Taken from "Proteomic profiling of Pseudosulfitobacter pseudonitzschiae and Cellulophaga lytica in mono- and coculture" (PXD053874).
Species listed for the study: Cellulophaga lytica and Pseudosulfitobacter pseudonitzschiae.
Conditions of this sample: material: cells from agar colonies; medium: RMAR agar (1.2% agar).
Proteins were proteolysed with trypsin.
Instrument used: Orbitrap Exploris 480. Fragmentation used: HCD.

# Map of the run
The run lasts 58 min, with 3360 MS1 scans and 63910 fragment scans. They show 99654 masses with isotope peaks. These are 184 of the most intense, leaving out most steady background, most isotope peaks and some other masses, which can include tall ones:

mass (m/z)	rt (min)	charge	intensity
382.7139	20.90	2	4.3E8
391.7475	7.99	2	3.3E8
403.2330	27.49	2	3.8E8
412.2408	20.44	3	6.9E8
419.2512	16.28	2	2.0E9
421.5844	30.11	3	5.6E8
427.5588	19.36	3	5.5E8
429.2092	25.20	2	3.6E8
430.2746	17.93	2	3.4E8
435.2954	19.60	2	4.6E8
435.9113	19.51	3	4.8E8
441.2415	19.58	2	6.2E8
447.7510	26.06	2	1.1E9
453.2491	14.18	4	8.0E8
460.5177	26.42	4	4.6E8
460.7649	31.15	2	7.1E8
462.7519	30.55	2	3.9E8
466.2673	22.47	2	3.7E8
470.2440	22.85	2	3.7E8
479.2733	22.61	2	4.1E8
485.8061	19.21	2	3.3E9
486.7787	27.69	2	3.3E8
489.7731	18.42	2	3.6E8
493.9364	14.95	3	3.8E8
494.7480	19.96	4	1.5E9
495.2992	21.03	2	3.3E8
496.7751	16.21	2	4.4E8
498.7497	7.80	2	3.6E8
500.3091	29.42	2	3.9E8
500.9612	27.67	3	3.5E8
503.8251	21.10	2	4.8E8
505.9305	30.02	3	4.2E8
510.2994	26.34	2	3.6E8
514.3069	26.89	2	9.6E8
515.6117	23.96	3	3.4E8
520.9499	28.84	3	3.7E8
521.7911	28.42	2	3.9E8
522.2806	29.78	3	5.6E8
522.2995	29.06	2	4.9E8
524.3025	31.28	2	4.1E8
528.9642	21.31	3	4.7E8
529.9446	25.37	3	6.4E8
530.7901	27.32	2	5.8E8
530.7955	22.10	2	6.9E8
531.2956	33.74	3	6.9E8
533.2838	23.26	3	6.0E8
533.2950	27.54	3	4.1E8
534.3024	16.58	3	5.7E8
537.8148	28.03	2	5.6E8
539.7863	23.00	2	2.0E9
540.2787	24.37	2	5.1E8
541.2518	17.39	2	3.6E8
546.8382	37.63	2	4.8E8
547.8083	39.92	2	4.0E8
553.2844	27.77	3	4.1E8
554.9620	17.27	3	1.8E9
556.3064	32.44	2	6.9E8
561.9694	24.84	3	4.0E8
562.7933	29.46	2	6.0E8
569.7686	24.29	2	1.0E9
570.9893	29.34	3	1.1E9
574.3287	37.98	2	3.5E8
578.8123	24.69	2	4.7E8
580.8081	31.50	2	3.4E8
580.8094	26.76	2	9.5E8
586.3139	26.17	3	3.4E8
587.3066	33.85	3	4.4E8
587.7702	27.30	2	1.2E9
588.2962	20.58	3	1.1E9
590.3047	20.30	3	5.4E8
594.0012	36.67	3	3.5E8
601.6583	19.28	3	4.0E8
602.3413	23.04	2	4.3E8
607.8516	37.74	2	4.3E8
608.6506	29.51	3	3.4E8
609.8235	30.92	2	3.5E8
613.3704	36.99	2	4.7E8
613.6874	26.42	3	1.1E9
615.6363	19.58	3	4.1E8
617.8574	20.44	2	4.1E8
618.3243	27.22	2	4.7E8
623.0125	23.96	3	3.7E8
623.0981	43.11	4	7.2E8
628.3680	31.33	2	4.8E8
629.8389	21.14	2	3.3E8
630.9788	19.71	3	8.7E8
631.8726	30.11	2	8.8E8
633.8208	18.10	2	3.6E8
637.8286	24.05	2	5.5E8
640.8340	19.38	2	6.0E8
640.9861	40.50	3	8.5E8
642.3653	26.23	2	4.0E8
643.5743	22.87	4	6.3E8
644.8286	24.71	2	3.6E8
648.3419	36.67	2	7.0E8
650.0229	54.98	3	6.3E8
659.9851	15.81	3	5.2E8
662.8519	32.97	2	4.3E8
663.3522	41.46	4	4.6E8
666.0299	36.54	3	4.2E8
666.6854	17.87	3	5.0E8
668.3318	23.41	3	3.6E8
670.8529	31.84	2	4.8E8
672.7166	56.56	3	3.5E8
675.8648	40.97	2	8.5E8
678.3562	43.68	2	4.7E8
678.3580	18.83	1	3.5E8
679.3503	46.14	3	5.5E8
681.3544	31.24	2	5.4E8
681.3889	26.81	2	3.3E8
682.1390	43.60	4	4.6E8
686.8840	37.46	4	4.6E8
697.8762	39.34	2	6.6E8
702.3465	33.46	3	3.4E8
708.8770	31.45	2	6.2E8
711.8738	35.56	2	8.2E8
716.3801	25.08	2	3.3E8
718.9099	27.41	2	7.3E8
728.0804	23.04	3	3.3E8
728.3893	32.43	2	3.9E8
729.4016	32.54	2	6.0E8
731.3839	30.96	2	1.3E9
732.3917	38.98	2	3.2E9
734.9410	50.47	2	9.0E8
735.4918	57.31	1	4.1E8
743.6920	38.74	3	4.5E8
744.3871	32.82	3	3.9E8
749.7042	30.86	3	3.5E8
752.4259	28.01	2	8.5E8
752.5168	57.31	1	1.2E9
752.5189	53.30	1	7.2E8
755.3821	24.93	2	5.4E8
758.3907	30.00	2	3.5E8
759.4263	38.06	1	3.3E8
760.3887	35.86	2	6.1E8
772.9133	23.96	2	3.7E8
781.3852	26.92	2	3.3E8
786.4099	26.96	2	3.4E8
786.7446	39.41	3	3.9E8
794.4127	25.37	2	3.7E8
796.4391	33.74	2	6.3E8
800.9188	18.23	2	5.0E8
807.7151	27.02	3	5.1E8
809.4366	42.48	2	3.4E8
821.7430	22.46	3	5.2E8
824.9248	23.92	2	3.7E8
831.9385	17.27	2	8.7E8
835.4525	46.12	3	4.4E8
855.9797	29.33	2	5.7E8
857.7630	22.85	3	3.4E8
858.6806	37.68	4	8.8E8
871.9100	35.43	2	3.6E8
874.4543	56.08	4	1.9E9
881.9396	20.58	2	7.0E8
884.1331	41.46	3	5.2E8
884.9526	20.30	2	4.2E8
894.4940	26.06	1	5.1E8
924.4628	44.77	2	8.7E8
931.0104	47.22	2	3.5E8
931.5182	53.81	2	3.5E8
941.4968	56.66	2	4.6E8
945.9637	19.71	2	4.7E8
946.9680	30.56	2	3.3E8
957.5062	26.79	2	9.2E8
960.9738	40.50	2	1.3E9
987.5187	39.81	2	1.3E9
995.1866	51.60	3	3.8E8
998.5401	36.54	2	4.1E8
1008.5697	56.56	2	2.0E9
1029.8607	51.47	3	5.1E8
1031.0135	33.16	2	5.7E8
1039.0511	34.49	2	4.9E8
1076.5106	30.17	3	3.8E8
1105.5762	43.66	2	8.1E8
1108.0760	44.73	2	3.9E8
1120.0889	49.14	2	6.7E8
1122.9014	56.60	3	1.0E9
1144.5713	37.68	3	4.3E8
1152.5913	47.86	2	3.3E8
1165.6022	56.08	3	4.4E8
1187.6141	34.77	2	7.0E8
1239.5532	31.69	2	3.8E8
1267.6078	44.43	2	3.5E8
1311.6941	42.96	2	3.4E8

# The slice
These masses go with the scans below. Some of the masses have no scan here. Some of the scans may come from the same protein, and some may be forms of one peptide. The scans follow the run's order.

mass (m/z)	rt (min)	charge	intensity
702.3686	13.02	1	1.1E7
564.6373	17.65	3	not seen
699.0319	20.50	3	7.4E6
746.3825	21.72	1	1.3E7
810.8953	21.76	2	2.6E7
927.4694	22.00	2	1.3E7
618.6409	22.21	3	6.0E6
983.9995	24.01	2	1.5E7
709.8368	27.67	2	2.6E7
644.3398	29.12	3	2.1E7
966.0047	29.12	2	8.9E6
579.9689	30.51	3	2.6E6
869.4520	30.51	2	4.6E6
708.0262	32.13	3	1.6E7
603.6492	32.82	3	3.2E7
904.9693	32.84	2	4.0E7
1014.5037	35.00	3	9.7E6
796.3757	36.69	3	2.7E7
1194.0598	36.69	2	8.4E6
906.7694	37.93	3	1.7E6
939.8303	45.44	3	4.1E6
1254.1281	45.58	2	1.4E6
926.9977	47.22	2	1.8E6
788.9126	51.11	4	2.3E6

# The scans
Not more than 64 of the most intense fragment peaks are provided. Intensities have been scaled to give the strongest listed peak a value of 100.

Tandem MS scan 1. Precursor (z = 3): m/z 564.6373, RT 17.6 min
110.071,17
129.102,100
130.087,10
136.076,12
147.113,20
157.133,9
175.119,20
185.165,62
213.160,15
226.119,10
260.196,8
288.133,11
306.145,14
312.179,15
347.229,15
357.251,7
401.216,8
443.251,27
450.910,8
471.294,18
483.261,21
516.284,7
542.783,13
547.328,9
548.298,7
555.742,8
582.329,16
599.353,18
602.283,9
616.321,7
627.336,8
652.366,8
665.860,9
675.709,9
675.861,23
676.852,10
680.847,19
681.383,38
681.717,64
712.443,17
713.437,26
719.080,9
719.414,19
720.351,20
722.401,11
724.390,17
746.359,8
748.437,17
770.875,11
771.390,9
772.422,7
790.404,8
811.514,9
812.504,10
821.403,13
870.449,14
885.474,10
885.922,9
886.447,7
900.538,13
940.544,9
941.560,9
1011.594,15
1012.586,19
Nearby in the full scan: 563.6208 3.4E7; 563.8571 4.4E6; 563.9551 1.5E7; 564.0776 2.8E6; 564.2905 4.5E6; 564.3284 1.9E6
Fragment ions: no assignments
Best candidate: no peptide assigned

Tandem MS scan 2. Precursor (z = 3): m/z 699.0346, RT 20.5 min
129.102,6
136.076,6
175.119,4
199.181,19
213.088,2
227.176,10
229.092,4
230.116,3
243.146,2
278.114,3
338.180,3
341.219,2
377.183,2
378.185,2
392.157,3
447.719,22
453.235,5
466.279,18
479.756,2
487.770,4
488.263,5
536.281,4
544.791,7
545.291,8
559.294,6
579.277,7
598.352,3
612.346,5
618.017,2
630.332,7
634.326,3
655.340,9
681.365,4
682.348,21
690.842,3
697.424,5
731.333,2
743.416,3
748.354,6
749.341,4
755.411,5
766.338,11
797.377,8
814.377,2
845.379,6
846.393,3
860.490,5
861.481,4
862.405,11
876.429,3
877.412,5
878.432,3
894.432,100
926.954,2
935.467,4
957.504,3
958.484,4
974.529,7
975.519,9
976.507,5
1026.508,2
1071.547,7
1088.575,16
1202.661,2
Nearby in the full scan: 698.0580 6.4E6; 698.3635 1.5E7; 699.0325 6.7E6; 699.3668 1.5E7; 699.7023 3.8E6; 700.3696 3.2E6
Fragment ions: 466.279 y3 +YRK; 682.348 y5 +TD; 797.377 y6 +D; 894.432 y7 +P; 447.719 y7++; 227.176 b2 +II; 341.219 b3 +N; 598.352 b5 +KE; 697.424 b6 +V; 860.490 b7 +Y; 974.529 b8 +N; 487.770 b8++; 1088.575 b9 +N; 544.791 b9++; 129.102 y1-H2O; 876.429 y7-H2O; 877.412 y7-NH3; 957.504 b8-NH3; 1071.547 b9-NH3; 536.281 b9-NH3++; 199.181 a2; 213.088 internal-PD; 229.092 internal-NN; 243.146 internal-NK; 278.114 internal-YN; 377.183 internal-VYN; 392.157 internal-YNN; 136.076 Y immonium; 545.291 b9++ M+1
Best candidate: IINKEVYNNIPDTDYRK - high, 99%
From: Putative outer membrane protein probably involved in nutrient binding protein (Celly_0670, F0RBA2)

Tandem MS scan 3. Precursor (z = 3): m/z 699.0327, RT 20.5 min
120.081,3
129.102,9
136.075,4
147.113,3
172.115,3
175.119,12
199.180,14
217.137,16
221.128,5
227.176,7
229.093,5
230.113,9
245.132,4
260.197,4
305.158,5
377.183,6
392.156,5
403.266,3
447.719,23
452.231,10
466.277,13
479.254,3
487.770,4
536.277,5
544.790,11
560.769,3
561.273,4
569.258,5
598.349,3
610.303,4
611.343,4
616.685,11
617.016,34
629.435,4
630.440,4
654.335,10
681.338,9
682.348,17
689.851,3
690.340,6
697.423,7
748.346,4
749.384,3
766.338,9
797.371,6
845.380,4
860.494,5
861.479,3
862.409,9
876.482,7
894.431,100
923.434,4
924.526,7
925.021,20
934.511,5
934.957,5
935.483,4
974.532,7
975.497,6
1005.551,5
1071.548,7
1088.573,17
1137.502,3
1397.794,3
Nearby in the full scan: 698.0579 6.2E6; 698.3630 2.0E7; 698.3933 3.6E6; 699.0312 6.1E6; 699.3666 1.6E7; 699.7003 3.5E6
Same precursor as scan 2 and at about the same time. Recurring here: scan 2's b8++, b9, b9++, y3, y5, y6, y7 and y7++.
Fragment ions: 147.113 y1 +K; 466.277 y3 +YR; 682.348 y5 +TD; 797.371 y6 +D; 894.431 y7 +P; 447.719 y7++; 934.957 y15++; 227.176 b2 +II; 598.349 b5 +NKE; 697.423 b6 +V; 860.494 b7 +Y; 974.532 b8 +N; 487.770 b8++; 1088.573 b9 +N; 544.790 b9++; 129.102 y1-H2O; 479.254 b8-NH3++; 1071.548 b9-NH3; 536.277 b9-NH3++; 199.180 a2; 229.093 internal-NN; 377.183 internal-VYN; 392.156 internal-YNN; 136.075 Y immonium
Best candidate: IINKEVYNNIPDTDYRK - high, 99%
From: Putative outer membrane protein probably involved in nutrient binding protein (Celly_0670, F0RBA2)

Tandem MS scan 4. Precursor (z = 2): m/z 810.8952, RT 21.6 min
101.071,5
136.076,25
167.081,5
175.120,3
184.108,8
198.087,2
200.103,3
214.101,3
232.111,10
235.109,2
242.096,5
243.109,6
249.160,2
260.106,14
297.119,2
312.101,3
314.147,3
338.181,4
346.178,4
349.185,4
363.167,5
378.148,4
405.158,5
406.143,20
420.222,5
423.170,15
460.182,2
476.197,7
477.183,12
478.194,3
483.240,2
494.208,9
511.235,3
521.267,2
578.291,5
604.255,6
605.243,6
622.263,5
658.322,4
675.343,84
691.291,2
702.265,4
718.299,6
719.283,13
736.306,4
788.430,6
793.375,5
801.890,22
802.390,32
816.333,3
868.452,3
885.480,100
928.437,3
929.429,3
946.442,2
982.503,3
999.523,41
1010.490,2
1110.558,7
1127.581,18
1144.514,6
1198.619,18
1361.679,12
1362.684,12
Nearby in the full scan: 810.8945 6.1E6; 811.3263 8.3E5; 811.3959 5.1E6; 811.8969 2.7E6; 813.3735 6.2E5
Fragment ions: 175.120 y1 +R; 349.185 y3 +SS; 420.222 y4 +A; 521.267 y5 +T; 578.291 y6 +G; 675.343 y7 +P; 788.430 y8 +L; 885.480 y9 +P; 999.523 y10 +N; 1127.581 y11 +Q; 1198.619 y12 +A; 1361.679 y13 +Y; 260.106 b2 +QM; 423.170 b3 +Y; 494.208 b4 +A; 622.263 b5 +Q; 736.306 b6 +N; 946.442 b8 +PL; 658.322 y7-NH3; 868.452 y9-NH3; 982.503 y10-NH3; 1110.558 y11-NH3; 242.096 b2-H2O; 405.158 b3-H2O; 406.143 b3-NH3; 476.197 b4-H2O; 477.183 b4-NH3; 604.255 b5-H2O; 605.243 b5-NH3; 718.299 b6-H2O; 719.283 b6-NH3; 816.333 b7-NH3; 928.437 b8-H2O; 929.429 b8-NH3; 101.071 a1; 232.111 a2; 801.890 precursor-H2O++; 802.390 precursor-NH3++; 200.103 internal-AQ; 235.109 internal-YA; 243.109 internal-QN; 314.147 internal-AQN; 363.167 internal-YAQ; 136.076 Y immonium; 1362.684 y13 M+1
Best candidate: QMYAQNPLPGTASSR - high, 99%
From: Putative outer membrane protein probably involved in nutrient binding protein (Celly_0670, F0RBA2)

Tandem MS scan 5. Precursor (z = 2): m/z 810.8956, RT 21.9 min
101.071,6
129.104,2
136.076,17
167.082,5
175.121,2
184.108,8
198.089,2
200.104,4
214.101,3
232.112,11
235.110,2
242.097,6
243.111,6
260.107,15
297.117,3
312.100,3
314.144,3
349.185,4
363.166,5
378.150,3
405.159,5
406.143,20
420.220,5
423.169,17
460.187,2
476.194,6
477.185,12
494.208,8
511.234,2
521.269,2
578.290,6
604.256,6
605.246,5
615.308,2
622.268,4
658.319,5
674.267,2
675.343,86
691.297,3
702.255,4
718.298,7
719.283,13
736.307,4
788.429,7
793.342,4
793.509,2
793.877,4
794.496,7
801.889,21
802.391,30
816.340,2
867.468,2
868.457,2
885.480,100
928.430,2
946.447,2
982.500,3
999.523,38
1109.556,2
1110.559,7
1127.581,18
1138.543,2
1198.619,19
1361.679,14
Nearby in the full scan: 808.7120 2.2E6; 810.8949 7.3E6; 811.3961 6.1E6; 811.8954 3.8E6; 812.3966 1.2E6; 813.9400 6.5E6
The same precursor as scan 4 and at about the same time. The peaks in common include that scan's y6, y7, y8, y9, y10, y11, y12 and y13.
Fragment ions: 175.121 y1 +R; 349.185 y3 +SS; 420.220 y4 +A; 521.269 y5 +T; 578.290 y6 +G; 675.343 y7 +P; 788.429 y8 +L; 885.480 y9 +P; 999.523 y10 +N; 1127.581 y11 +Q; 1198.619 y12 +A; 1361.679 y13 +Y; 260.107 b2 +QM; 423.169 b3 +Y; 494.208 b4 +A; 622.268 b5 +Q; 736.307 b6 +N; 946.447 b8 +PL; 658.319 y7-NH3; 867.468 y9-H2O; 868.457 y9-NH3; 982.500 y10-NH3; 1110.559 y11-NH3; 242.097 b2-H2O; 405.159 b3-H2O; 406.143 b3-NH3; 476.194 b4-H2O; 477.185 b4-NH3; 604.256 b5-H2O; 718.298 b6-H2O; 719.283 b6-NH3; 816.340 b7-NH3; 928.430 b8-H2O; 101.071 a1; 232.112 a2; 801.889 precursor-H2O++; 200.104 internal-AQ; 235.110 internal-YA; 243.111 internal-QN; 314.144 internal-AQN; 363.166 internal-YAQ; 136.076 Y immonium; 802.391 precursor-H2O++ M+1
Best candidate: QMYAQNPLPGTASSR - high, 99%
From: Putative outer membrane protein probably involved in nutrient binding protein (Celly_0670, F0RBA2)

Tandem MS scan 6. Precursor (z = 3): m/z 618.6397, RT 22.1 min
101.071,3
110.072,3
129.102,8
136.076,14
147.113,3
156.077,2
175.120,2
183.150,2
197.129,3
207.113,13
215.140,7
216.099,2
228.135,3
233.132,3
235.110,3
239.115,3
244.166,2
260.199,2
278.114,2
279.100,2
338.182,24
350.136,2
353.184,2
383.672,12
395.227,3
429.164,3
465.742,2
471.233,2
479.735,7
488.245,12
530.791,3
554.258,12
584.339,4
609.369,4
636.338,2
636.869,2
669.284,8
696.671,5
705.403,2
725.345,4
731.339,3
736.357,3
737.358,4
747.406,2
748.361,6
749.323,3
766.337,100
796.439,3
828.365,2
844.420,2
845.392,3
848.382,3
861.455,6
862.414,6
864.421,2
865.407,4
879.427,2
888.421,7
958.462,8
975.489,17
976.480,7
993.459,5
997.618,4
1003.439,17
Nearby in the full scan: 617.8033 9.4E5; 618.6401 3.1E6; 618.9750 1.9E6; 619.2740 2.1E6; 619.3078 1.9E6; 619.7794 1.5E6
Fragment ions: 175.120 y1 +R; 338.182 y2 +Y; 554.258 y4 +TD; 669.284 y5 +D; 766.337 y6 +P; 383.672 y6++; 879.427 y7 +I; 993.459 y8 +N; 228.135 b2 +IN; 584.339 b5 +KEV; 747.406 b6 +Y; 861.455 b7 +N; 975.489 b8 +N; 488.245 b8++; 862.414 y14-NH3++; 844.420 b7-NH3; 958.462 b8-NH3; 479.735 b8-NH3++; 278.114 internal-YN; 429.164 internal-PDTD; 136.076 Y immonium
Best candidate: INKEVYNNIPDTDYR - high, 99%
From: Putative outer membrane protein probably involved in nutrient binding protein (Celly_0670, F0RBA2)

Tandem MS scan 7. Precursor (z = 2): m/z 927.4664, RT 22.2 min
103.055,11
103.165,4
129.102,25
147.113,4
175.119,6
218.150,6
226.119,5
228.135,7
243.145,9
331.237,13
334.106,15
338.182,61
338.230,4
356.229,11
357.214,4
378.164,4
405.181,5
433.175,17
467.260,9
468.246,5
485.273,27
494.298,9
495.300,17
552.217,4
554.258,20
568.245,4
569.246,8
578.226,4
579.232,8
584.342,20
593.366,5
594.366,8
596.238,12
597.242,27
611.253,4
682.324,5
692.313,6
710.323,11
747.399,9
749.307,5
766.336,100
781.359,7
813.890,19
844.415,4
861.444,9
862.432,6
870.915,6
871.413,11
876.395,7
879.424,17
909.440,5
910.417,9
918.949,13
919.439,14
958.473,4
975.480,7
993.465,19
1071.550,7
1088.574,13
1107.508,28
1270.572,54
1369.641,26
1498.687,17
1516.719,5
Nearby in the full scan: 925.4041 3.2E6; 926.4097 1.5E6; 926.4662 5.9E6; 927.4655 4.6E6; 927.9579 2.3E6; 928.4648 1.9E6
Same neutral mass as scan 6, in a different charge state and at about the same time. Recurring here: scan 6's b7, b8, y1, y2, y4, y6, y7 and y8.
Fragment ions: 175.119 y1 +R; 338.182 y2 +Y; 554.258 y4 +TD; 766.336 y6 +PD; 879.424 y7 +I; 993.465 y8 +N; 1107.508 y9 +N; 1270.572 y10 +Y; 1369.641 y11 +V; 1498.687 y12 +E; 813.890 y13++ +K; 870.915 y14++ +N; 228.135 b2 +IN; 356.229 b3 +K; 485.273 b4 +E; 584.342 b5 +V; 747.399 b6 +Y; 861.444 b7 +N; 975.480 b8 +N; 1088.574 b9 +I; 1516.719 b13; 749.307 y6-NH3; 467.260 b4-H2O; 468.246 b4-NH3; 844.415 b7-NH3; 958.473 b8-NH3; 1071.550 b9-NH3; 918.949 precursor-NH3++; 243.145 internal-NK; 357.214 internal-KEV; 871.413 y14++ M+1
Best candidate: INKEVYNNIPDTDYR - fairly high, 90%
From: Putative outer membrane protein probably involved in nutrient binding protein (Celly_0670, F0RBA2)

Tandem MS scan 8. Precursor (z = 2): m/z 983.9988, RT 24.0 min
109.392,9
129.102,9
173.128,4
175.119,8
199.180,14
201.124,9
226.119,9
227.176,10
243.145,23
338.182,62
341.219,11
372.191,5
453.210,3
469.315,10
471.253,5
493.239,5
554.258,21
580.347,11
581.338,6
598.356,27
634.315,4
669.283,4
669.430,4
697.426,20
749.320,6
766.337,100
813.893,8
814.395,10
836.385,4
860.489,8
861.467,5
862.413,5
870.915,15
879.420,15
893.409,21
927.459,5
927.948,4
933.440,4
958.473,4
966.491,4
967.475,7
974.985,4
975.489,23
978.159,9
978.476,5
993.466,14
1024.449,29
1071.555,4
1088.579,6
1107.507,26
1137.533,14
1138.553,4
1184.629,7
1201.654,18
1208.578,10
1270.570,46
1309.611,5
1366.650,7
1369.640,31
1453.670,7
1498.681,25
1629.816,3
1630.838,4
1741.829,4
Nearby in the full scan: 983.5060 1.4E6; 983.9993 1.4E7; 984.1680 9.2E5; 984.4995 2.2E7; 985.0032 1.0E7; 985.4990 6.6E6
Relative to scan 7, this peptide measures about 113.06 Da heavier. The peaks in common include scan 7's y7, y8, y9, y10, y11, y12, y13++ and y14++. Moved by the same mass: scan 7's b9 to 1201.654 (b10 here), b13 to 1629.816 (b14 here).
Fragment ions: 175.119 y1 +R; 338.182 y2 +Y; 453.210 y3 +D; 554.258 y4 +T; 669.283 y5 +D; 766.337 y6 +P; 879.420 y7 +I; 993.466 y8 +N; 1107.507 y9 +N; 1270.570 y10 +Y; 1369.640 y11 +V; 1498.681 y12 +E; 813.893 y13++ +K; 870.915 y14++ +N; 927.459 y15++ +I; 227.176 b2 +II; 341.219 b3 +N; 469.315 b4 +K; 598.356 b5 +E; 697.426 b6 +V; 860.489 b7 +Y; 1088.579 b9 +NN; 1201.654 b10 +I; 1629.816 b14; 580.347 b5-H2O; 1071.555 b9-NH3; 1184.629 b10-NH3; 199.180 a2; 669.430 a6; 974.985 precursor-H2O++; 975.489 precursor-NH3++; 243.145 internal-NK; 372.191 internal-NKE; 471.253 internal-NKEV; 814.395 y13++ M+1
Best candidate: IINKEVYNNIPDTDYR - high, 99%
From: Putative outer membrane protein probably involved in nutrient binding protein (Celly_0670, F0RBA2)
Looks chimeric with: TVLSNSGTAIMGSANASGSSR, charge 2, m/z 984.48; its peaks: 201.124 b2; 493.239 y5; 836.385 y9; 893.409 y10; 1024.449 y11; 1137.533 y12; 1208.578 y13; 1309.611 y14; 1453.670 y16

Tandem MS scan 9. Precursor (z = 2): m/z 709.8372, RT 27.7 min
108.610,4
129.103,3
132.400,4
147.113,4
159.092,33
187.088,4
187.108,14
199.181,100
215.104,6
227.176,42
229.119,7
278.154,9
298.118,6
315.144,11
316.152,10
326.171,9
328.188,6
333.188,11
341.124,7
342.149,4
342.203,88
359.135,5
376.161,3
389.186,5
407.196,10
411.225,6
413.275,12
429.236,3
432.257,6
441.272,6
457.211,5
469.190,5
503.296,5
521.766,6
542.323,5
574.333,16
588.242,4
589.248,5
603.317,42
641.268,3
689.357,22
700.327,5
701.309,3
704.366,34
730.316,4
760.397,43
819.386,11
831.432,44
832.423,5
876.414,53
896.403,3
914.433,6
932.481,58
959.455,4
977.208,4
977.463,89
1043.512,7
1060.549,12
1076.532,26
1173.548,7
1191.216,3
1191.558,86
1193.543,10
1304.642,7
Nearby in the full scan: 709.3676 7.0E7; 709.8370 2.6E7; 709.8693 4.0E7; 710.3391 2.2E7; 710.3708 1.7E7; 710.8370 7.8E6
Fragment ions: 333.188 y3 +SAR; 432.257 y4 +V; 503.296 y5 +A; 574.333 y6 +A; 689.357 y7 +D; 760.397 y8 +A; 831.432 y9 +A; 932.481 y10 +T; 1060.549 y11 +Q; 359.135 b3 +GDW; 588.242 b5 +QT; 730.316 b7 +AA; 1043.512 y11-NH3; 521.766 y11-H2O++; 341.124 b3-H2O; 641.268 b6-H2O; 159.092 W immonium
Best candidate: GDWQTAADAAVSAR - high, 99%
From: Putative outer membrane protein probably involved in nutrient binding protein (Celly_0670, F0RBA2)
Looks chimeric with: IIDVTGDTPVEMK, charge 2, m/z 709.37; its peaks: 147.113 y1; 227.176 b2; 278.154 y2; 342.203 b3; 407.196 y3; 441.272 b4; 603.317 y5; 704.366 y6; 876.414 y8; 977.463 y9; 1076.532 y10; 1191.558 y11; 1304.642 y12

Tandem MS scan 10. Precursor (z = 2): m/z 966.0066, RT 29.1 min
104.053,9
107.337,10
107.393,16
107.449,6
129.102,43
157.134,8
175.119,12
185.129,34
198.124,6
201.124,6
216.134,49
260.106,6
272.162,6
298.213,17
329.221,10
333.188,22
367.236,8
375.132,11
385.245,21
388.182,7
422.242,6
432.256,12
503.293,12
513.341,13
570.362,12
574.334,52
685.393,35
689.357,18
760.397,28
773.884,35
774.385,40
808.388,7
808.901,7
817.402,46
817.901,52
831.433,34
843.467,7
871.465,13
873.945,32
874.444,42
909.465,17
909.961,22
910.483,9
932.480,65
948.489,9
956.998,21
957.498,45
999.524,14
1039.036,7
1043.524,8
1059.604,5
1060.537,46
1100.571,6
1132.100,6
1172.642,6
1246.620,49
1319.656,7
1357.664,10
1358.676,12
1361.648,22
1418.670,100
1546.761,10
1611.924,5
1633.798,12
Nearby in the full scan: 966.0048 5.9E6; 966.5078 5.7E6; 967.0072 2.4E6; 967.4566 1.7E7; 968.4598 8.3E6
Relative to scan 9, this peptide measures about 512.34 Da heavier. Shared peaks include that scan's y4, y5, y6, y7, y8, y9, y10 and y11. Moved by the same mass: that scan's b3 to 871.465 (b8 here), b5 to 1100.571 (b10 here).
Fragment ions: 175.119 y1 +R; 333.188 y3 +SA; 432.256 y4 +V; 503.293 y5 +A; 574.334 y6 +A; 689.357 y7 +D; 760.397 y8 +A; 831.433 y9 +A; 932.480 y10 +T; 1060.537 y11 +Q; 1246.620 y12 +W; 1361.648 y13 +D; 1418.670 y14 +G; 1546.761 y15 +K; 773.884 y15++; 1633.798 y16 +S; 817.402 y16++; 873.945 y17++ +L; 909.465 y18++ +A; 185.129 b2 +IA; 298.213 b3 +L; 385.245 b4 +S; 513.341 b5 +K; 570.362 b6 +G; 685.393 b7 +D; 871.465 b8 +W; 999.524 b9 +Q; 1100.571 b10 +T; 1357.664 b13 +AAD; 808.388 y16-H2O++; 367.236 b4-H2O; 157.134 a2; 843.467 a8; 956.998 precursor-H2O++; 957.498 precursor-NH3++; 198.124 internal-SK-H2O; 201.124 internal-LS; 216.134 internal-SK; 272.162 internal-ALS; 329.221 internal-LSK; 388.182 internal-SKGD; 774.385 y15++ M+1; 817.901 y16++ M+1; 874.444 y17++ M+1; 909.961 y18++ M+1; 1358.676 b13 M+1
Best candidate: IALSKGDWQTAADAAVSAR - high, 99%
From: Putative outer membrane protein probably involved in nutrient binding protein (Celly_0670, F0RBA2)

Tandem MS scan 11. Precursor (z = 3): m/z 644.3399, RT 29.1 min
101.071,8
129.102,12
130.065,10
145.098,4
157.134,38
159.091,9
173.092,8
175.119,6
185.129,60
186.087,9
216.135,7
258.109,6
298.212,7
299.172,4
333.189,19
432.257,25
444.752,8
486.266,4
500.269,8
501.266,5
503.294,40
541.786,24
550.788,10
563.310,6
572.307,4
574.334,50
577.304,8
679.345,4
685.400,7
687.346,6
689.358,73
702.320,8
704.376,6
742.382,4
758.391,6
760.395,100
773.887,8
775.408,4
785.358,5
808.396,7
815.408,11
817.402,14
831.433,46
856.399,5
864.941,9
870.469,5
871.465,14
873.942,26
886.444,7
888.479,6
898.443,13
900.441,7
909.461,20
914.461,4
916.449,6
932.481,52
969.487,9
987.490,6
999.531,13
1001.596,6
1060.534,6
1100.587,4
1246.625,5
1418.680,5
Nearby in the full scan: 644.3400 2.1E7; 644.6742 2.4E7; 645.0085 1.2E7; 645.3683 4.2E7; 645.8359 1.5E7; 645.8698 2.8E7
The same neutral mass as scan 10, in a different charge state and at about the same time. Recurring here: that scan's y10, y11, y12, y14, y15++, y16++, y17++ and y18++.
Fragment ions: 175.119 y1 +R; 333.189 y3 +SA; 432.257 y4 +V; 503.294 y5 +A; 574.334 y6 +A; 689.358 y7 +D; 760.395 y8 +A; 831.433 y9 +A; 932.481 y10 +T; 1060.534 y11 +Q; 1246.625 y12 +W; 1418.680 y14 +GD; 773.887 y15++ +K; 817.402 y16++ +S; 873.942 y17++ +L; 909.461 y18++ +A; 185.129 b2 +IA; 298.212 b3 +L; 871.465 b8; 999.531 b9 +Q; 500.269 b9++; 1100.587 b10 +T; 550.788 b10++; 679.345 b13++ +AAD; 486.266 y5-NH3; 742.382 y8-H2O; 914.461 y10-H2O; 808.396 y16-H2O++; 864.941 y17-H2O++; 541.786 b10-H2O++; 577.304 b11-H2O++; 157.134 a2; 145.098 internal-TA-CO; 173.092 internal-TA; 216.135 internal-SK; 258.109 internal-AAD; 101.071 Q immonium; 159.091 W immonium
Best candidate: IALSKGDWQTAADAAVSAR - high, 99%
From: Putative outer membrane protein probably involved in nutrient binding protein (Celly_0670, F0RBA2)

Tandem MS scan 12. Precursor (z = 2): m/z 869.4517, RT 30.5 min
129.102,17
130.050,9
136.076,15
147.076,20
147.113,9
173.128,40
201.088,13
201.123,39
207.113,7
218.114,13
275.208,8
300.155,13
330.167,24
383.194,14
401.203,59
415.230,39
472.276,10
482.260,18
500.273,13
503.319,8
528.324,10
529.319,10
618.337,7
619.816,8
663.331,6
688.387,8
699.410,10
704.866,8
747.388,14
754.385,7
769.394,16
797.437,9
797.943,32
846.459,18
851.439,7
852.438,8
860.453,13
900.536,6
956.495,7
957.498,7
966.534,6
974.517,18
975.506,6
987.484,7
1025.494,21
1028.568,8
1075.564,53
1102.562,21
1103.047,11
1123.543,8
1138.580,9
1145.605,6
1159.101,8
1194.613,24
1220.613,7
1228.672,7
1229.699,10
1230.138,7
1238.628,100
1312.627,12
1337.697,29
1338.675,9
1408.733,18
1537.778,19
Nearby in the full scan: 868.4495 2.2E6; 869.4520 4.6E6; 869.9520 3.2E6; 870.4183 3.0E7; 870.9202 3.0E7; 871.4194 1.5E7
Fragment ions: 147.113 y1 +K; 275.208 y2 +K; 503.319 y4 +DI; 747.388 y6 +ED; 846.459 y7 +V; 974.517 y8 +Q; 1075.564 y9 +T; 1238.628 y10 +Y; 619.816 y10++; 1337.697 y11 +V; 1408.733 y12 +A; 704.866 y12++; 1537.778 y13 +E; 769.394 y13++; 201.123 b2 +TV; 330.167 b3 +E; 401.203 b4 +A; 500.273 b5 +V; 663.331 b6 +Y; 129.102 y1-H2O; 957.498 y8-NH3; 1220.613 y10-H2O; 383.194 b4-H2O; 482.260 b5-H2O; 173.128 a2; 472.276 a5; 860.453 precursor-H2O++; 201.088 internal-EA; 300.155 internal-VEA; 136.076 Y immonium
Best candidate: TVEAVYTQVEDDIKK - high, 99%
From: Putative outer membrane protein probably involved in nutrient binding protein (Celly_0670, F0RBA2)

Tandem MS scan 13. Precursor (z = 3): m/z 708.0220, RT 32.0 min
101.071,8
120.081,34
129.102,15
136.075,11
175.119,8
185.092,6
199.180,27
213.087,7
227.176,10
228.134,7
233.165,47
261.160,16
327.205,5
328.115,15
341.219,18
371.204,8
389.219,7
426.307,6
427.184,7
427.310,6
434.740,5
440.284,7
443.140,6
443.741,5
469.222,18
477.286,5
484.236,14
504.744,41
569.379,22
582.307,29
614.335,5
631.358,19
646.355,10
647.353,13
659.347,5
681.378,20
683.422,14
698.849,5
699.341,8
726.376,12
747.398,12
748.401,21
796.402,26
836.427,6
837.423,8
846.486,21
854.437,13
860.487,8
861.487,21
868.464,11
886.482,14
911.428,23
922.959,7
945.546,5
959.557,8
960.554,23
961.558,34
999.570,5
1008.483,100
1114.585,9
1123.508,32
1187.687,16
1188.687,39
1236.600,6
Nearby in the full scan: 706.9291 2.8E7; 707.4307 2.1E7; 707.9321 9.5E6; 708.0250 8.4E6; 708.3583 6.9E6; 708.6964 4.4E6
Fragment ions: 175.119 y1 +R; 469.222 y3 +YM; 582.307 y4 +I; 681.378 y5 +V; 796.402 y6 +D; 911.428 y7 +D; 1008.483 y8 +P; 504.744 y8++; 1123.508 y9 +D; 1236.600 y10 +I; 261.160 b2 +FL; 389.219 b3 +Q; 631.358 b5 +KN; 886.482 b8 +PGT; 443.741 b8++; 999.570 b9 +I; 1114.585 b10 +D; 922.959 y16-NH3++; 371.204 b3-H2O; 614.335 b5-NH3; 868.464 b8-H2O; 434.740 b8-H2O++; 233.165 a2; 185.092 internal-DP-CO; 213.087 internal-DP; 328.115 internal-DPD; 427.184 internal-PDDV; 443.140 internal-DPDD; 101.071 Q immonium; 120.081 F immonium; 136.075 Y immonium
Best candidate: FLQKNPGTIDPDDVIYMR - fairly high, 90%
From: Putative outer membrane protein probably involved in nutrient binding protein (Celly_0670, F0RBA2)
Looks chimeric with: LIGGIVLTGGGSQLK, charge 2, m/z 706.93; its peaks: 227.176 b2; 341.219 b4; 646.355 y7; 747.398 y8; 860.487 y9; 959.557 y10

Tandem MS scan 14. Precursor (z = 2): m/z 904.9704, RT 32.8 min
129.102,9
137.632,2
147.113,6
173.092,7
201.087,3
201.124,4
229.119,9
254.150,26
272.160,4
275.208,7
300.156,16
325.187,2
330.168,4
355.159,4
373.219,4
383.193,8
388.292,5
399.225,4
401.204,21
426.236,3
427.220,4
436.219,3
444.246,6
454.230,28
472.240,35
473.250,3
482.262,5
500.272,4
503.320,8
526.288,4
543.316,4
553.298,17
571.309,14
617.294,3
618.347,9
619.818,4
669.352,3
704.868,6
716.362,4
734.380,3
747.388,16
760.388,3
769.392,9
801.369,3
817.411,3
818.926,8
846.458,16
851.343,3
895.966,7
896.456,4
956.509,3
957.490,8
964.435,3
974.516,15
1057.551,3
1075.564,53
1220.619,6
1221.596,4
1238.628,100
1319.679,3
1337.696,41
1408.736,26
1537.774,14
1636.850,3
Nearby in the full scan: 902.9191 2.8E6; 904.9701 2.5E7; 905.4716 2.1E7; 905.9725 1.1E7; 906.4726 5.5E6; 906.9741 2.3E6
Compared with scan 12, this peptide measures about 71.04 Da heavier. Recurring here: that scan's y9, y10, y10++, y11, y12, y12++, y13 and y13++. Moved by the same mass: scan 12's b2 to 272.160 (b3 here), b3 to 401.204 (b4 here), b4 to 472.240 (b5 here), b5 to 571.309 (b6 here), b6 to 734.380 (b7 here).
Fragment ions: 147.113 y1 +K; 275.208 y2 +K; 388.292 y3 +I; 503.320 y4 +D; 618.347 y5 +D; 747.388 y6 +E; 846.458 y7 +V; 974.516 y8 +Q; 1075.564 y9 +T; 1238.628 y10 +Y; 619.818 y10++; 1337.696 y11 +V; 669.352 y11++; 1408.736 y12 +A; 704.868 y12++; 1537.774 y13 +E; 769.392 y13++; 1636.850 y14 +V; 818.926 y14++; 173.092 b2 +AT; 272.160 b3 +V; 401.204 b4 +E; 472.240 b5 +A; 571.309 b6 +V; 734.380 b7 +Y; 129.102 y1-H2O; 956.509 y8-H2O; 957.490 y8-NH3; 1057.551 y9-H2O; 1220.619 y10-H2O; 1221.596 y10-NH3; 1319.679 y11-H2O; 760.388 y13-H2O++; 254.150 b3-H2O; 383.193 b4-H2O; 454.230 b5-H2O; 553.298 b6-H2O; 716.362 b7-H2O; 817.411 b8-H2O; 444.246 a5; 543.316 a6; 895.966 precursor-H2O++; 896.456 precursor-NH3++; 201.087 internal-EA; 201.124 internal-TV; 229.119 internal-VE; 300.156 internal-VEA; 330.168 internal-TVE; 399.225 internal-VEAV
Best candidate: ATVEAVYTQVEDDIKK - high, 99%
From: Putative outer membrane protein probably involved in nutrient binding protein (Celly_0670, F0RBA2)

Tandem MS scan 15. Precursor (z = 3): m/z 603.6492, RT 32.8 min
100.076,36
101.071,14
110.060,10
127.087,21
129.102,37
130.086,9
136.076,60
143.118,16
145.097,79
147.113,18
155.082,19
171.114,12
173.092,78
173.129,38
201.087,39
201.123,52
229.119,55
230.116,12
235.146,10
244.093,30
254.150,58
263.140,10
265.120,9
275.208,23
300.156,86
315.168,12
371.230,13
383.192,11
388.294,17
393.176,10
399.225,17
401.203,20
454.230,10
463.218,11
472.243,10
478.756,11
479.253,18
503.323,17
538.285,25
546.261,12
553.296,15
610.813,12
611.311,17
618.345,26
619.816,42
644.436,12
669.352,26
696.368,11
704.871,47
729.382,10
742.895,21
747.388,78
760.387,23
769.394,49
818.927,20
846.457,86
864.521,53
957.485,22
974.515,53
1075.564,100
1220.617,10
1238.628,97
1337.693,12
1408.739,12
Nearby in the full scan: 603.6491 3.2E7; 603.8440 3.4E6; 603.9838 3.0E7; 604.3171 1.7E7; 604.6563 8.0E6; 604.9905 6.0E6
The same neutral mass as scan 14, at another charge and at about the same time. The peaks in common include that scan's y10, y10++, y11, y11++, y12, y12++, y13++ and y14++.
Fragment ions: 147.113 y1 +K; 275.208 y2 +K; 388.294 y3 +I; 503.323 y4 +D; 618.345 y5 +D; 747.388 y6 +E; 846.457 y7 +V; 974.515 y8 +Q; 1075.564 y9 +T; 538.285 y9++; 1238.628 y10 +Y; 619.816 y10++; 1337.693 y11 +V; 669.352 y11++; 1408.739 y12 +A; 704.871 y12++; 769.394 y13++ +E; 818.927 y14++ +V; 173.092 b2 +AT; 401.203 b4 +VE; 472.243 b5 +A; 129.102 y1-H2O; 130.086 y1-NH3; 729.382 y6-H2O; 957.485 y8-NH3; 478.756 y8-H2O++; 479.253 y8-NH3++; 1220.617 y10-H2O; 610.813 y10-H2O++; 611.311 y10-NH3++; 760.387 y13-H2O++; 155.082 b2-H2O; 254.150 b3-H2O; 383.192 b4-H2O; 454.230 b5-H2O; 553.296 b6-H2O; 145.097 a2; 143.118 internal-AV-CO; 171.114 internal-AV; 173.129 internal-TV-CO; 201.087 internal-EA; 201.123 internal-TV; 229.119 internal-VE; 235.146 internal-VY-CO; 263.140 internal-VY; 265.120 internal-YT; 300.156 internal-VEA; 393.176 internal-YTQ; 399.225 internal-VEAV; 463.218 internal-EAVY; 101.071 Q immonium; 136.076 Y immonium
Best candidate: ATVEAVYTQVEDDIKK - high, 99%
From: Putative outer membrane protein probably involved in nutrient binding protein (Celly_0670, F0RBA2)

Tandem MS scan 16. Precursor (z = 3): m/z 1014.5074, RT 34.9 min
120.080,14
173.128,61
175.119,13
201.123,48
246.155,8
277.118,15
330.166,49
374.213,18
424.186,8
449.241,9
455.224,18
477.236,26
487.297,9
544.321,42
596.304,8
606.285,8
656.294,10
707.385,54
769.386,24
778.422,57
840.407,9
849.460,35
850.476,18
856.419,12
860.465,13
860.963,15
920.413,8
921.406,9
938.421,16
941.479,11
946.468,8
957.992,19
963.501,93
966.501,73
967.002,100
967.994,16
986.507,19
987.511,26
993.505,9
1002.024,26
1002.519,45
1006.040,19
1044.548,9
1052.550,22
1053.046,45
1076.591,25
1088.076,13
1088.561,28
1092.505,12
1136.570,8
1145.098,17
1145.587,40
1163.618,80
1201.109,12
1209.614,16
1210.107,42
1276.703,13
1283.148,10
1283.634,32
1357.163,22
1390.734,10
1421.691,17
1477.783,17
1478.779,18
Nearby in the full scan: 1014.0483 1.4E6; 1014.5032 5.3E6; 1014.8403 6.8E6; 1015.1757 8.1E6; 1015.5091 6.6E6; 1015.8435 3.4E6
Fragment ions: 175.119 y1 +R; 246.155 y2 +A; 374.213 y3 +Q; 487.297 y4 +I; 544.321 y5 +G; 707.385 y6 +Y; 778.422 y7 +A; 849.460 y8 +A; 963.501 y9 +N; 1076.591 y10 +I; 1163.618 y11 +S; 1276.703 y12 +I; 1390.734 y13 +N; 1477.783 y14 +S; 860.465 y16++ +NK; 966.501 y18++ +PD; 1002.024 y19++ +A; 1052.550 y20++ +T; 1088.076 y21++ +A; 1145.098 y22++ +N; 1209.614 y23++ +E; 1283.148 y24++ +F; 201.123 b2 +SI; 330.166 b3 +E; 477.236 b4 +F; 938.421 b8; 946.468 y9-NH3; 1145.587 y11-H2O; 957.992 y18-NH3++; 993.505 y19-NH3++; 1136.570 y22-NH3++; 1201.109 y23-NH3++; 606.285 b5-H2O; 920.413 b8-H2O; 921.406 b8-NH3; 1092.505 b10-H2O; 173.128 a2; 449.241 a4; 277.118 internal-EF; 424.186 internal-EFF; 455.224 internal-PDNK; 120.080 F immonium; 860.963 y16++ M+1; 967.002 y18++ M+1; 1002.519 y19++ M+1; 1053.046 y20++ M+1; 1210.107 y23++ M+1; 1478.779 y14 M+1
Best candidate: SIEFFENATAPDNKSNISINAAYGIQAR - high, 99%
From: Putative outer membrane protein probably involved in nutrient binding protein (Celly_0670, F0RBA2)

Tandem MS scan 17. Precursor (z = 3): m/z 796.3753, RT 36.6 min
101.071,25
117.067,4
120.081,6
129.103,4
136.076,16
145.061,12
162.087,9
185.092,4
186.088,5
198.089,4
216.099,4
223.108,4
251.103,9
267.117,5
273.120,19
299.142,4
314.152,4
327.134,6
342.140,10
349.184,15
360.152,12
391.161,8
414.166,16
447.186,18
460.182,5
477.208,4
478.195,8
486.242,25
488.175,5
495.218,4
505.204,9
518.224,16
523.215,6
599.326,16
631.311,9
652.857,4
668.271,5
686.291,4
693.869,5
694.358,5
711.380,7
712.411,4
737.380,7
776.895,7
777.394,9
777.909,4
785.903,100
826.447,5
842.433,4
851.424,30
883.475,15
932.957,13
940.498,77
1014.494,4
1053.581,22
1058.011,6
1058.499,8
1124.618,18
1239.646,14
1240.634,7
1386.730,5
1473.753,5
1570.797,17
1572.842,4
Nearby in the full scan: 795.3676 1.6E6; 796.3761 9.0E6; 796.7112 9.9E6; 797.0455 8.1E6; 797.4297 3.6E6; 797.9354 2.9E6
Fragment ions: 349.184 y3 +SSR; 486.242 y4 +H; 599.326 y5 +I; 712.411 y6 +I; 826.447 y7 +N; 883.475 y8 +G; 940.498 y9 +G; 1053.581 y10 +I; 1124.618 y11 +A; 1239.646 y12 +D; 1473.753 y14 +SF; 737.380 y14++; 1570.797 y15 +P; 785.903 y15++; 851.424 y16++ +M; 932.957 y17++ +Y; 1014.494 y18++ +Y; 1058.011 y19++ +S; 145.061 b2 +SG; 273.120 b3 +Q; 360.152 b4 +S; 523.215 b5 +Y; 776.895 y15-H2O++; 777.394 y15-NH3++; 342.140 b4-H2O; 505.204 b5-H2O; 668.271 b6-H2O; 117.067 a2; 495.218 a5; 185.092 internal-PS; 186.088 internal-GQ; 198.089 internal-QS-H2O; 216.099 internal-QS; 223.108 internal-SY-CO; 251.103 internal-SY; 299.142 internal-YY-CO; 327.134 internal-YY; 414.166 internal-SYY; 447.186 internal-PSFD; 518.224 internal-PSFDA; 631.311 internal-PSFDAI; 101.071 Q immonium; 120.081 F immonium; 136.076 Y immonium
Best candidate: SGQSYYMPSFDAIGGNIIHSSR - high, 99%
From: Putative outer membrane protein probably involved in nutrient binding protein (Celly_0670, F0RBA2)

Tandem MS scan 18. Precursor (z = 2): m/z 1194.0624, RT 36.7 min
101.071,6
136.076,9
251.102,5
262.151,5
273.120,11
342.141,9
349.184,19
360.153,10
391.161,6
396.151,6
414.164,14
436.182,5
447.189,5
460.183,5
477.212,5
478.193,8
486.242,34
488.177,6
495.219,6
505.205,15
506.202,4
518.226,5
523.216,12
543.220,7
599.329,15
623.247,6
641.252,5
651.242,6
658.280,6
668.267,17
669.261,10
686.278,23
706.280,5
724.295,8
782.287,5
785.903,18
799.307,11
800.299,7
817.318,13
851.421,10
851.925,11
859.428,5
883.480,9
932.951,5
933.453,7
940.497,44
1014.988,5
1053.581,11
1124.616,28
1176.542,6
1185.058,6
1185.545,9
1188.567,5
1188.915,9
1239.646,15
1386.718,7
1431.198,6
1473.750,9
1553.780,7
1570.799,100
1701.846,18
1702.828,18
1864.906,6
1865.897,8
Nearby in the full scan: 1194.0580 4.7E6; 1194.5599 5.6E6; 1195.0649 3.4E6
Same neutral mass as scan 17, in a different charge state and at about the same time. Shared peaks include scan 17's y10, y11, y12, y14, y15, y15++, y16++ and y17++.
Fragment ions: 262.151 y2 +SR; 349.184 y3 +S; 486.242 y4 +H; 599.329 y5 +I; 883.480 y8 +GNI; 940.497 y9 +G; 1053.581 y10 +I; 1124.616 y11 +A; 1239.646 y12 +D; 1386.718 y13 +F; 1473.750 y14 +S; 1570.799 y15 +P; 785.903 y15++; 1701.846 y16 +M; 851.421 y16++; 1864.906 y17 +Y; 932.951 y17++; 273.120 b3 +SGQ; 360.153 b4 +S; 523.216 b5 +Y; 686.278 b6 +Y; 817.318 b7 +M; 1553.780 y15-NH3; 342.141 b4-H2O; 505.205 b5-H2O; 668.267 b6-H2O; 799.307 b7-H2O; 800.299 b7-NH3; 495.219 a5; 658.280 a6; 1185.058 precursor-H2O++; 1185.545 precursor-NH3++; 251.102 internal-SY; 414.164 internal-SYY; 436.182 internal-GQSY; 447.189 internal-PSFD; 518.226 internal-PSFDA; 101.071 Q immonium; 136.076 Y immonium; 851.925 y16++ M+1; 933.453 y17++ M+1; 1865.897 y17 M+1
Best candidate: SGQSYYMPSFDAIGGNIIHSSR - high, 99%
From: Putative outer membrane protein probably involved in nutrient binding protein (Celly_0670, F0RBA2)

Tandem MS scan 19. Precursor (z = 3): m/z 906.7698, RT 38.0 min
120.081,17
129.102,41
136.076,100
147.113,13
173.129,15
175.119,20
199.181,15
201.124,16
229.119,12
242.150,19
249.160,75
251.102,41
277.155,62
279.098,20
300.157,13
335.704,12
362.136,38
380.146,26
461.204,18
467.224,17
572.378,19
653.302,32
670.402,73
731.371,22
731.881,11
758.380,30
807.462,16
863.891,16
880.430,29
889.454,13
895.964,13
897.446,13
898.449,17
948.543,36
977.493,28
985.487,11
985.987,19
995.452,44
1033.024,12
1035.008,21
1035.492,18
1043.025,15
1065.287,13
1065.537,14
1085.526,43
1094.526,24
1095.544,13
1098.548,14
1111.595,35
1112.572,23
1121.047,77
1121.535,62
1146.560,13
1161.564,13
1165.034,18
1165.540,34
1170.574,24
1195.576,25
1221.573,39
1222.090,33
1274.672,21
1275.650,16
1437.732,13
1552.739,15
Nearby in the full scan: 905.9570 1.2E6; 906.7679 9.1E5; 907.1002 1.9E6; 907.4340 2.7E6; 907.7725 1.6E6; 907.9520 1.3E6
Fragment ions: 175.119 y1 +R; 467.224 y3 +YE; 653.302 y4 +W; 880.430 y6 +NL; 995.452 y7 +D; 1094.526 y8 +V; 1195.576 y9 +T; 300.157 b3 +ADL; 136.076 Y immonium
Best candidate: ADLQWLAHTNANSTTVDNLWYER - fairly high, 90%
From: Putative outer membrane protein probably involved in nutrient binding protein (Celly_0670, F0RBA2)

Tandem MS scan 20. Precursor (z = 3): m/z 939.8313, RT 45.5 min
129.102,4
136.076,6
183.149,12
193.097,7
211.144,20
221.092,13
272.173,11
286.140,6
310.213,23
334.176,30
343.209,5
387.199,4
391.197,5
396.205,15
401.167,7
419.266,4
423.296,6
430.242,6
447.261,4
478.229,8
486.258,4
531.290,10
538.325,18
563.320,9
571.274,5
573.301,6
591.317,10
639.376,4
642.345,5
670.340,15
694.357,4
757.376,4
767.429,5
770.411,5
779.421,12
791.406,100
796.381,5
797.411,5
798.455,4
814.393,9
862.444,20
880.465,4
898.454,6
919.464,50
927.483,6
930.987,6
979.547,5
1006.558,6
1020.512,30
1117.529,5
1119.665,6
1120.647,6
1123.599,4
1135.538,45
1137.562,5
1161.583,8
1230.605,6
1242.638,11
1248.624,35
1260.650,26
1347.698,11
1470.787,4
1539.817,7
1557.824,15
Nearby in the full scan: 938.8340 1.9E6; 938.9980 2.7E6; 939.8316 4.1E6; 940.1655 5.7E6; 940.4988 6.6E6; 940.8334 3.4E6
Fragment ions: 272.173 y2 +PR; 343.209 y3 +A; 430.242 y4 +S; 531.290 y5 +T; 694.357 y6 +Y; 791.406 y7 +P; 396.205 y7++; 862.444 y8 +A; 919.464 y9 +G; 1020.512 y10 +T; 1135.538 y11 +D; 1248.624 y12 +L; 1347.698 y13 +V; 1557.824 y15 +PL; 779.421 y15++; 221.092 b2 +GY; 334.176 b3 +L; 447.261 b4 +I; 591.317 b6 +GS; 1161.583 b12; 1260.650 b13 +V; 1470.787 b15 +PL; 387.199 y7-H2O++; 1117.529 y11-H2O; 1230.605 y12-H2O; 1539.817 y15-H2O; 770.411 y15-H2O++; 573.301 b6-H2O; 193.097 a2; 419.266 a4; 563.320 a6; 183.149 internal-PL-CO; 211.144 internal-PL; 286.140 internal-PST; 310.213 internal-VPL; 401.167 internal-PSTD; 423.296 internal-PLVL; 538.325 internal-PLVLD; 571.274 internal-PSTDLG; 639.376 internal-PLVLDT; 136.076 Y immonium
Best candidate: GYLIGSPSTDLGVPLVLDTGAPYTSAPR - high, 99%
From: Putative outer membrane protein probably involved in nutrient binding protein (Celly_0670, F0RBA2)

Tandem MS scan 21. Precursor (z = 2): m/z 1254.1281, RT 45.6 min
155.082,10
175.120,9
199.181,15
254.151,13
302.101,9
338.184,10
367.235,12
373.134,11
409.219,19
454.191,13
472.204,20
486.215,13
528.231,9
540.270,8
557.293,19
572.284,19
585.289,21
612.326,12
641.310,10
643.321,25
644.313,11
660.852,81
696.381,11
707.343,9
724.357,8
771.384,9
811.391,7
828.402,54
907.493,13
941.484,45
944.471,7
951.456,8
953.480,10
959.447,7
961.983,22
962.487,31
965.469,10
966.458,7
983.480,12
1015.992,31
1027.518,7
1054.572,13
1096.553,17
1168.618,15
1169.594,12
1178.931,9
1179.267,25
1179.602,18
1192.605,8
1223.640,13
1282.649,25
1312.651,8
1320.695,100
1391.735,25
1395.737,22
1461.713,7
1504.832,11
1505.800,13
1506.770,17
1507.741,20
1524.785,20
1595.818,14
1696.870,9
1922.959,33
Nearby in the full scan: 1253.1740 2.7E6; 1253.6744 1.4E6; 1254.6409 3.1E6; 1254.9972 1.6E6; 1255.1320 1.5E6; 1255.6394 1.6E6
Fragment ions: 175.120 y1 +R; 338.184 y2 +Y; 409.219 y3 +A; 572.284 y4 +Y; 643.321 y5 +A; 771.384 y6 +Q; 828.402 y7 +G; 941.484 y8 +L; 1054.572 y9 +I; 1168.618 y10 +N; 1282.649 y11 +N; 1395.737 y12 +L; 1524.785 y13 +E; 1595.818 y14 +A; 1696.870 y15 +T; 1922.959 y17 +PE; 961.983 y17++; 472.204 b5; 585.289 b6 +L; 811.391 b8 +PE; 983.480 b10 +TA; 1506.770 y13-H2O; 1507.741 y13-NH3; 953.480 y17-NH3++; 454.191 b5-H2O; 965.469 b10-H2O; 557.293 a6; 302.101 internal-EGD; 373.134 internal-AEGD; 528.231 internal-PETAE; 962.487 y17++ M+1
Best candidate: VAEGDLPETAELNNILGQAYAYR - high, 99%
From: Putative outer membrane protein probably involved in nutrient binding protein (Celly_0670, F0RBA2)
Looks chimeric with: LIPGVLNNETSALTDTFQDNLLAPPVYTRPAEYK, charge 3, m/z 1254.31; its peaks: 1027.518 y8; 1223.640 y10; 1320.695 y11; 1391.735 y12

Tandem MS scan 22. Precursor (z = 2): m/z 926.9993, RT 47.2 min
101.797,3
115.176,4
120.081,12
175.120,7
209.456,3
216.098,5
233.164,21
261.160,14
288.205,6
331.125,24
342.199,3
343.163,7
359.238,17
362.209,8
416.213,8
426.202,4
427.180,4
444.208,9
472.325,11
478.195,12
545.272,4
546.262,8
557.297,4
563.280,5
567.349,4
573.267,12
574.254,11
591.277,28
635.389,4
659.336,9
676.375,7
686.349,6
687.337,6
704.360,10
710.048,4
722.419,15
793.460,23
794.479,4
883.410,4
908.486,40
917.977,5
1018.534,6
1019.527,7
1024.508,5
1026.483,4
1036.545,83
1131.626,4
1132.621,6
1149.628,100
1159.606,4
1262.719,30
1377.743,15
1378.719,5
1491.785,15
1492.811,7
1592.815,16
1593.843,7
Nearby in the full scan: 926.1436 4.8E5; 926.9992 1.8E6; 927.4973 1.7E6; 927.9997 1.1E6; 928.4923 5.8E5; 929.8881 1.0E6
Fragment ions: 175.120 y1 +R; 288.205 y2 +L; 359.238 y3 +A; 472.325 y4 +I; 635.389 y5 +Y; 722.419 y6 +S; 793.460 y7 +A; 908.486 y8 +D; 1036.545 y9 +Q; 1149.628 y10 +I; 1262.719 y11 +I; 1377.743 y12 +D; 1491.785 y13 +N; 261.160 b2 +IF; 362.209 b3 +T; 591.277 b5 +ND; 704.360 b6 +I; 1018.534 y9-H2O; 1019.527 y9-NH3; 1131.626 y10-H2O; 573.267 b5-H2O; 574.254 b5-NH3; 686.349 b6-H2O; 687.337 b6-NH3; 233.164 a2; 563.280 a5; 216.098 internal-TN; 331.125 internal-TND; 343.163 internal-NDI; 444.208 internal-TNDI; 478.195 internal-FTND; 120.081 F immonium; 1132.621 y10-H2O M+1
Best candidate: IFTNDIIQDASYIALR - high, 99%
From: TonB-dependent receptor plug (Celly_0296, F0RHM2)

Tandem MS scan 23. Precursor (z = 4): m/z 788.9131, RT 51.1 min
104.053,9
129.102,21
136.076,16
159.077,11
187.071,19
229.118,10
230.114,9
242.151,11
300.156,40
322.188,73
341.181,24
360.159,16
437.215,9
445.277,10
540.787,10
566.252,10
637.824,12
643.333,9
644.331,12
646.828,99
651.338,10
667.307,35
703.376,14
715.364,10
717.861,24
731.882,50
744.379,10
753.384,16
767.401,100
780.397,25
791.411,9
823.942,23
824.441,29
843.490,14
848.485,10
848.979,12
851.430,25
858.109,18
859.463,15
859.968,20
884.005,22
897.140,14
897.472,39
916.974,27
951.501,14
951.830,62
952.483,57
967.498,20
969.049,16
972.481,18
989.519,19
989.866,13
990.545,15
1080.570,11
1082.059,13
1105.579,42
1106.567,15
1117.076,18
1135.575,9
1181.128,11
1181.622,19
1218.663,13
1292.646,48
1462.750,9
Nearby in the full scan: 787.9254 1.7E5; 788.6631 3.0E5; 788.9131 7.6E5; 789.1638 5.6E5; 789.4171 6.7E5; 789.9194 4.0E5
Fragment ions: no assignments
Best candidate: none found

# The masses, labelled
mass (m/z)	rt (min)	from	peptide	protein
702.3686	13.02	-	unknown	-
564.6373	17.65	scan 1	unknown	-
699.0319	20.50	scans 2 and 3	IINKEVYNNIPDTDYRK	Putative outer membrane protein probably involved in nutrient binding protein (F0RBA2)
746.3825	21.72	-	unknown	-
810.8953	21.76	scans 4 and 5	QMYAQNPLPGTASSR	Putative outer membrane protein probably involved in nutrient binding protein (F0RBA2)
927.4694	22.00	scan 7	INKEVYNNIPDTDYR	Putative outer membrane protein probably involved in nutrient binding protein (F0RBA2)
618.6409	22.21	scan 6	INKEVYNNIPDTDYR	Putative outer membrane protein probably involved in nutrient binding protein (F0RBA2)
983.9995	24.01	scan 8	IINKEVYNNIPDTDYR	Putative outer membrane protein probably involved in nutrient binding protein (F0RBA2)
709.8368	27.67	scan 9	GDWQTAADAAVSAR	Putative outer membrane protein probably involved in nutrient binding protein (F0RBA2)
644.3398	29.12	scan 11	IALSKGDWQTAADAAVSAR	Putative outer membrane protein probably involved in nutrient binding protein (F0RBA2)
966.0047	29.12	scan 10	IALSKGDWQTAADAAVSAR	Putative outer membrane protein probably involved in nutrient binding protein (F0RBA2)
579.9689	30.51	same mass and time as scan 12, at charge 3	TVEAVYTQVEDDIKK	Putative outer membrane protein probably involved in nutrient binding protein (F0RBA2)
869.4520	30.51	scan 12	TVEAVYTQVEDDIKK	Putative outer membrane protein probably involved in nutrient binding protein (F0RBA2)
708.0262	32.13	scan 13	FLQKNPGTIDPDDVIYMR	Putative outer membrane protein probably involved in nutrient binding protein (F0RBA2)
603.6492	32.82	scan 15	ATVEAVYTQVEDDIKK	Putative outer membrane protein probably involved in nutrient binding protein (F0RBA2)
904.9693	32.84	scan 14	ATVEAVYTQVEDDIKK	Putative outer membrane protein probably involved in nutrient binding protein (F0RBA2)
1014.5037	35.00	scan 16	SIEFFENATAPDNKSNISINAAYGIQAR	Putative outer membrane protein probably involved in nutrient binding protein (F0RBA2)
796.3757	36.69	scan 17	SGQSYYMPSFDAIGGNIIHSSR	Putative outer membrane protein probably involved in nutrient binding protein (F0RBA2)
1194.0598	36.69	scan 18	SGQSYYMPSFDAIGGNIIHSSR	Putative outer membrane protein probably involved in nutrient binding protein (F0RBA2)
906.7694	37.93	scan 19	ADLQWLAHTNANSTTVDNLWYER	Putative outer membrane protein probably involved in nutrient binding protein (F0RBA2)
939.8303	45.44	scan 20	GYLIGSPSTDLGVPLVLDTGAPYTSAPR	Putative outer membrane protein probably involved in nutrient binding protein (F0RBA2)
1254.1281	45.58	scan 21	VAEGDLPETAELNNILGQAYAYR	Putative outer membrane protein probably involved in nutrient binding protein (F0RBA2)
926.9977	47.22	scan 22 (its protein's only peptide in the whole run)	IFTNDIIQDASYIALR	TonB-dependent receptor plug (F0RHM2) (rests on one peptide)
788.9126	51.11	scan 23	unknown	-

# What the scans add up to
- Scans 2, 3, 4, 5, 6, 7, 8, 9, 10, 11, 12, 13, 14, 15, 16, 17, 18, 19, 20 and 21: 14 peptides of Putative outer membrane protein probably involved in nutrient binding protein (Celly_0670, F0RBA2). These scans cover residues 55-91, 98-120, 134-156, 170-260, 319-335 and 396-413 of its 537 residues.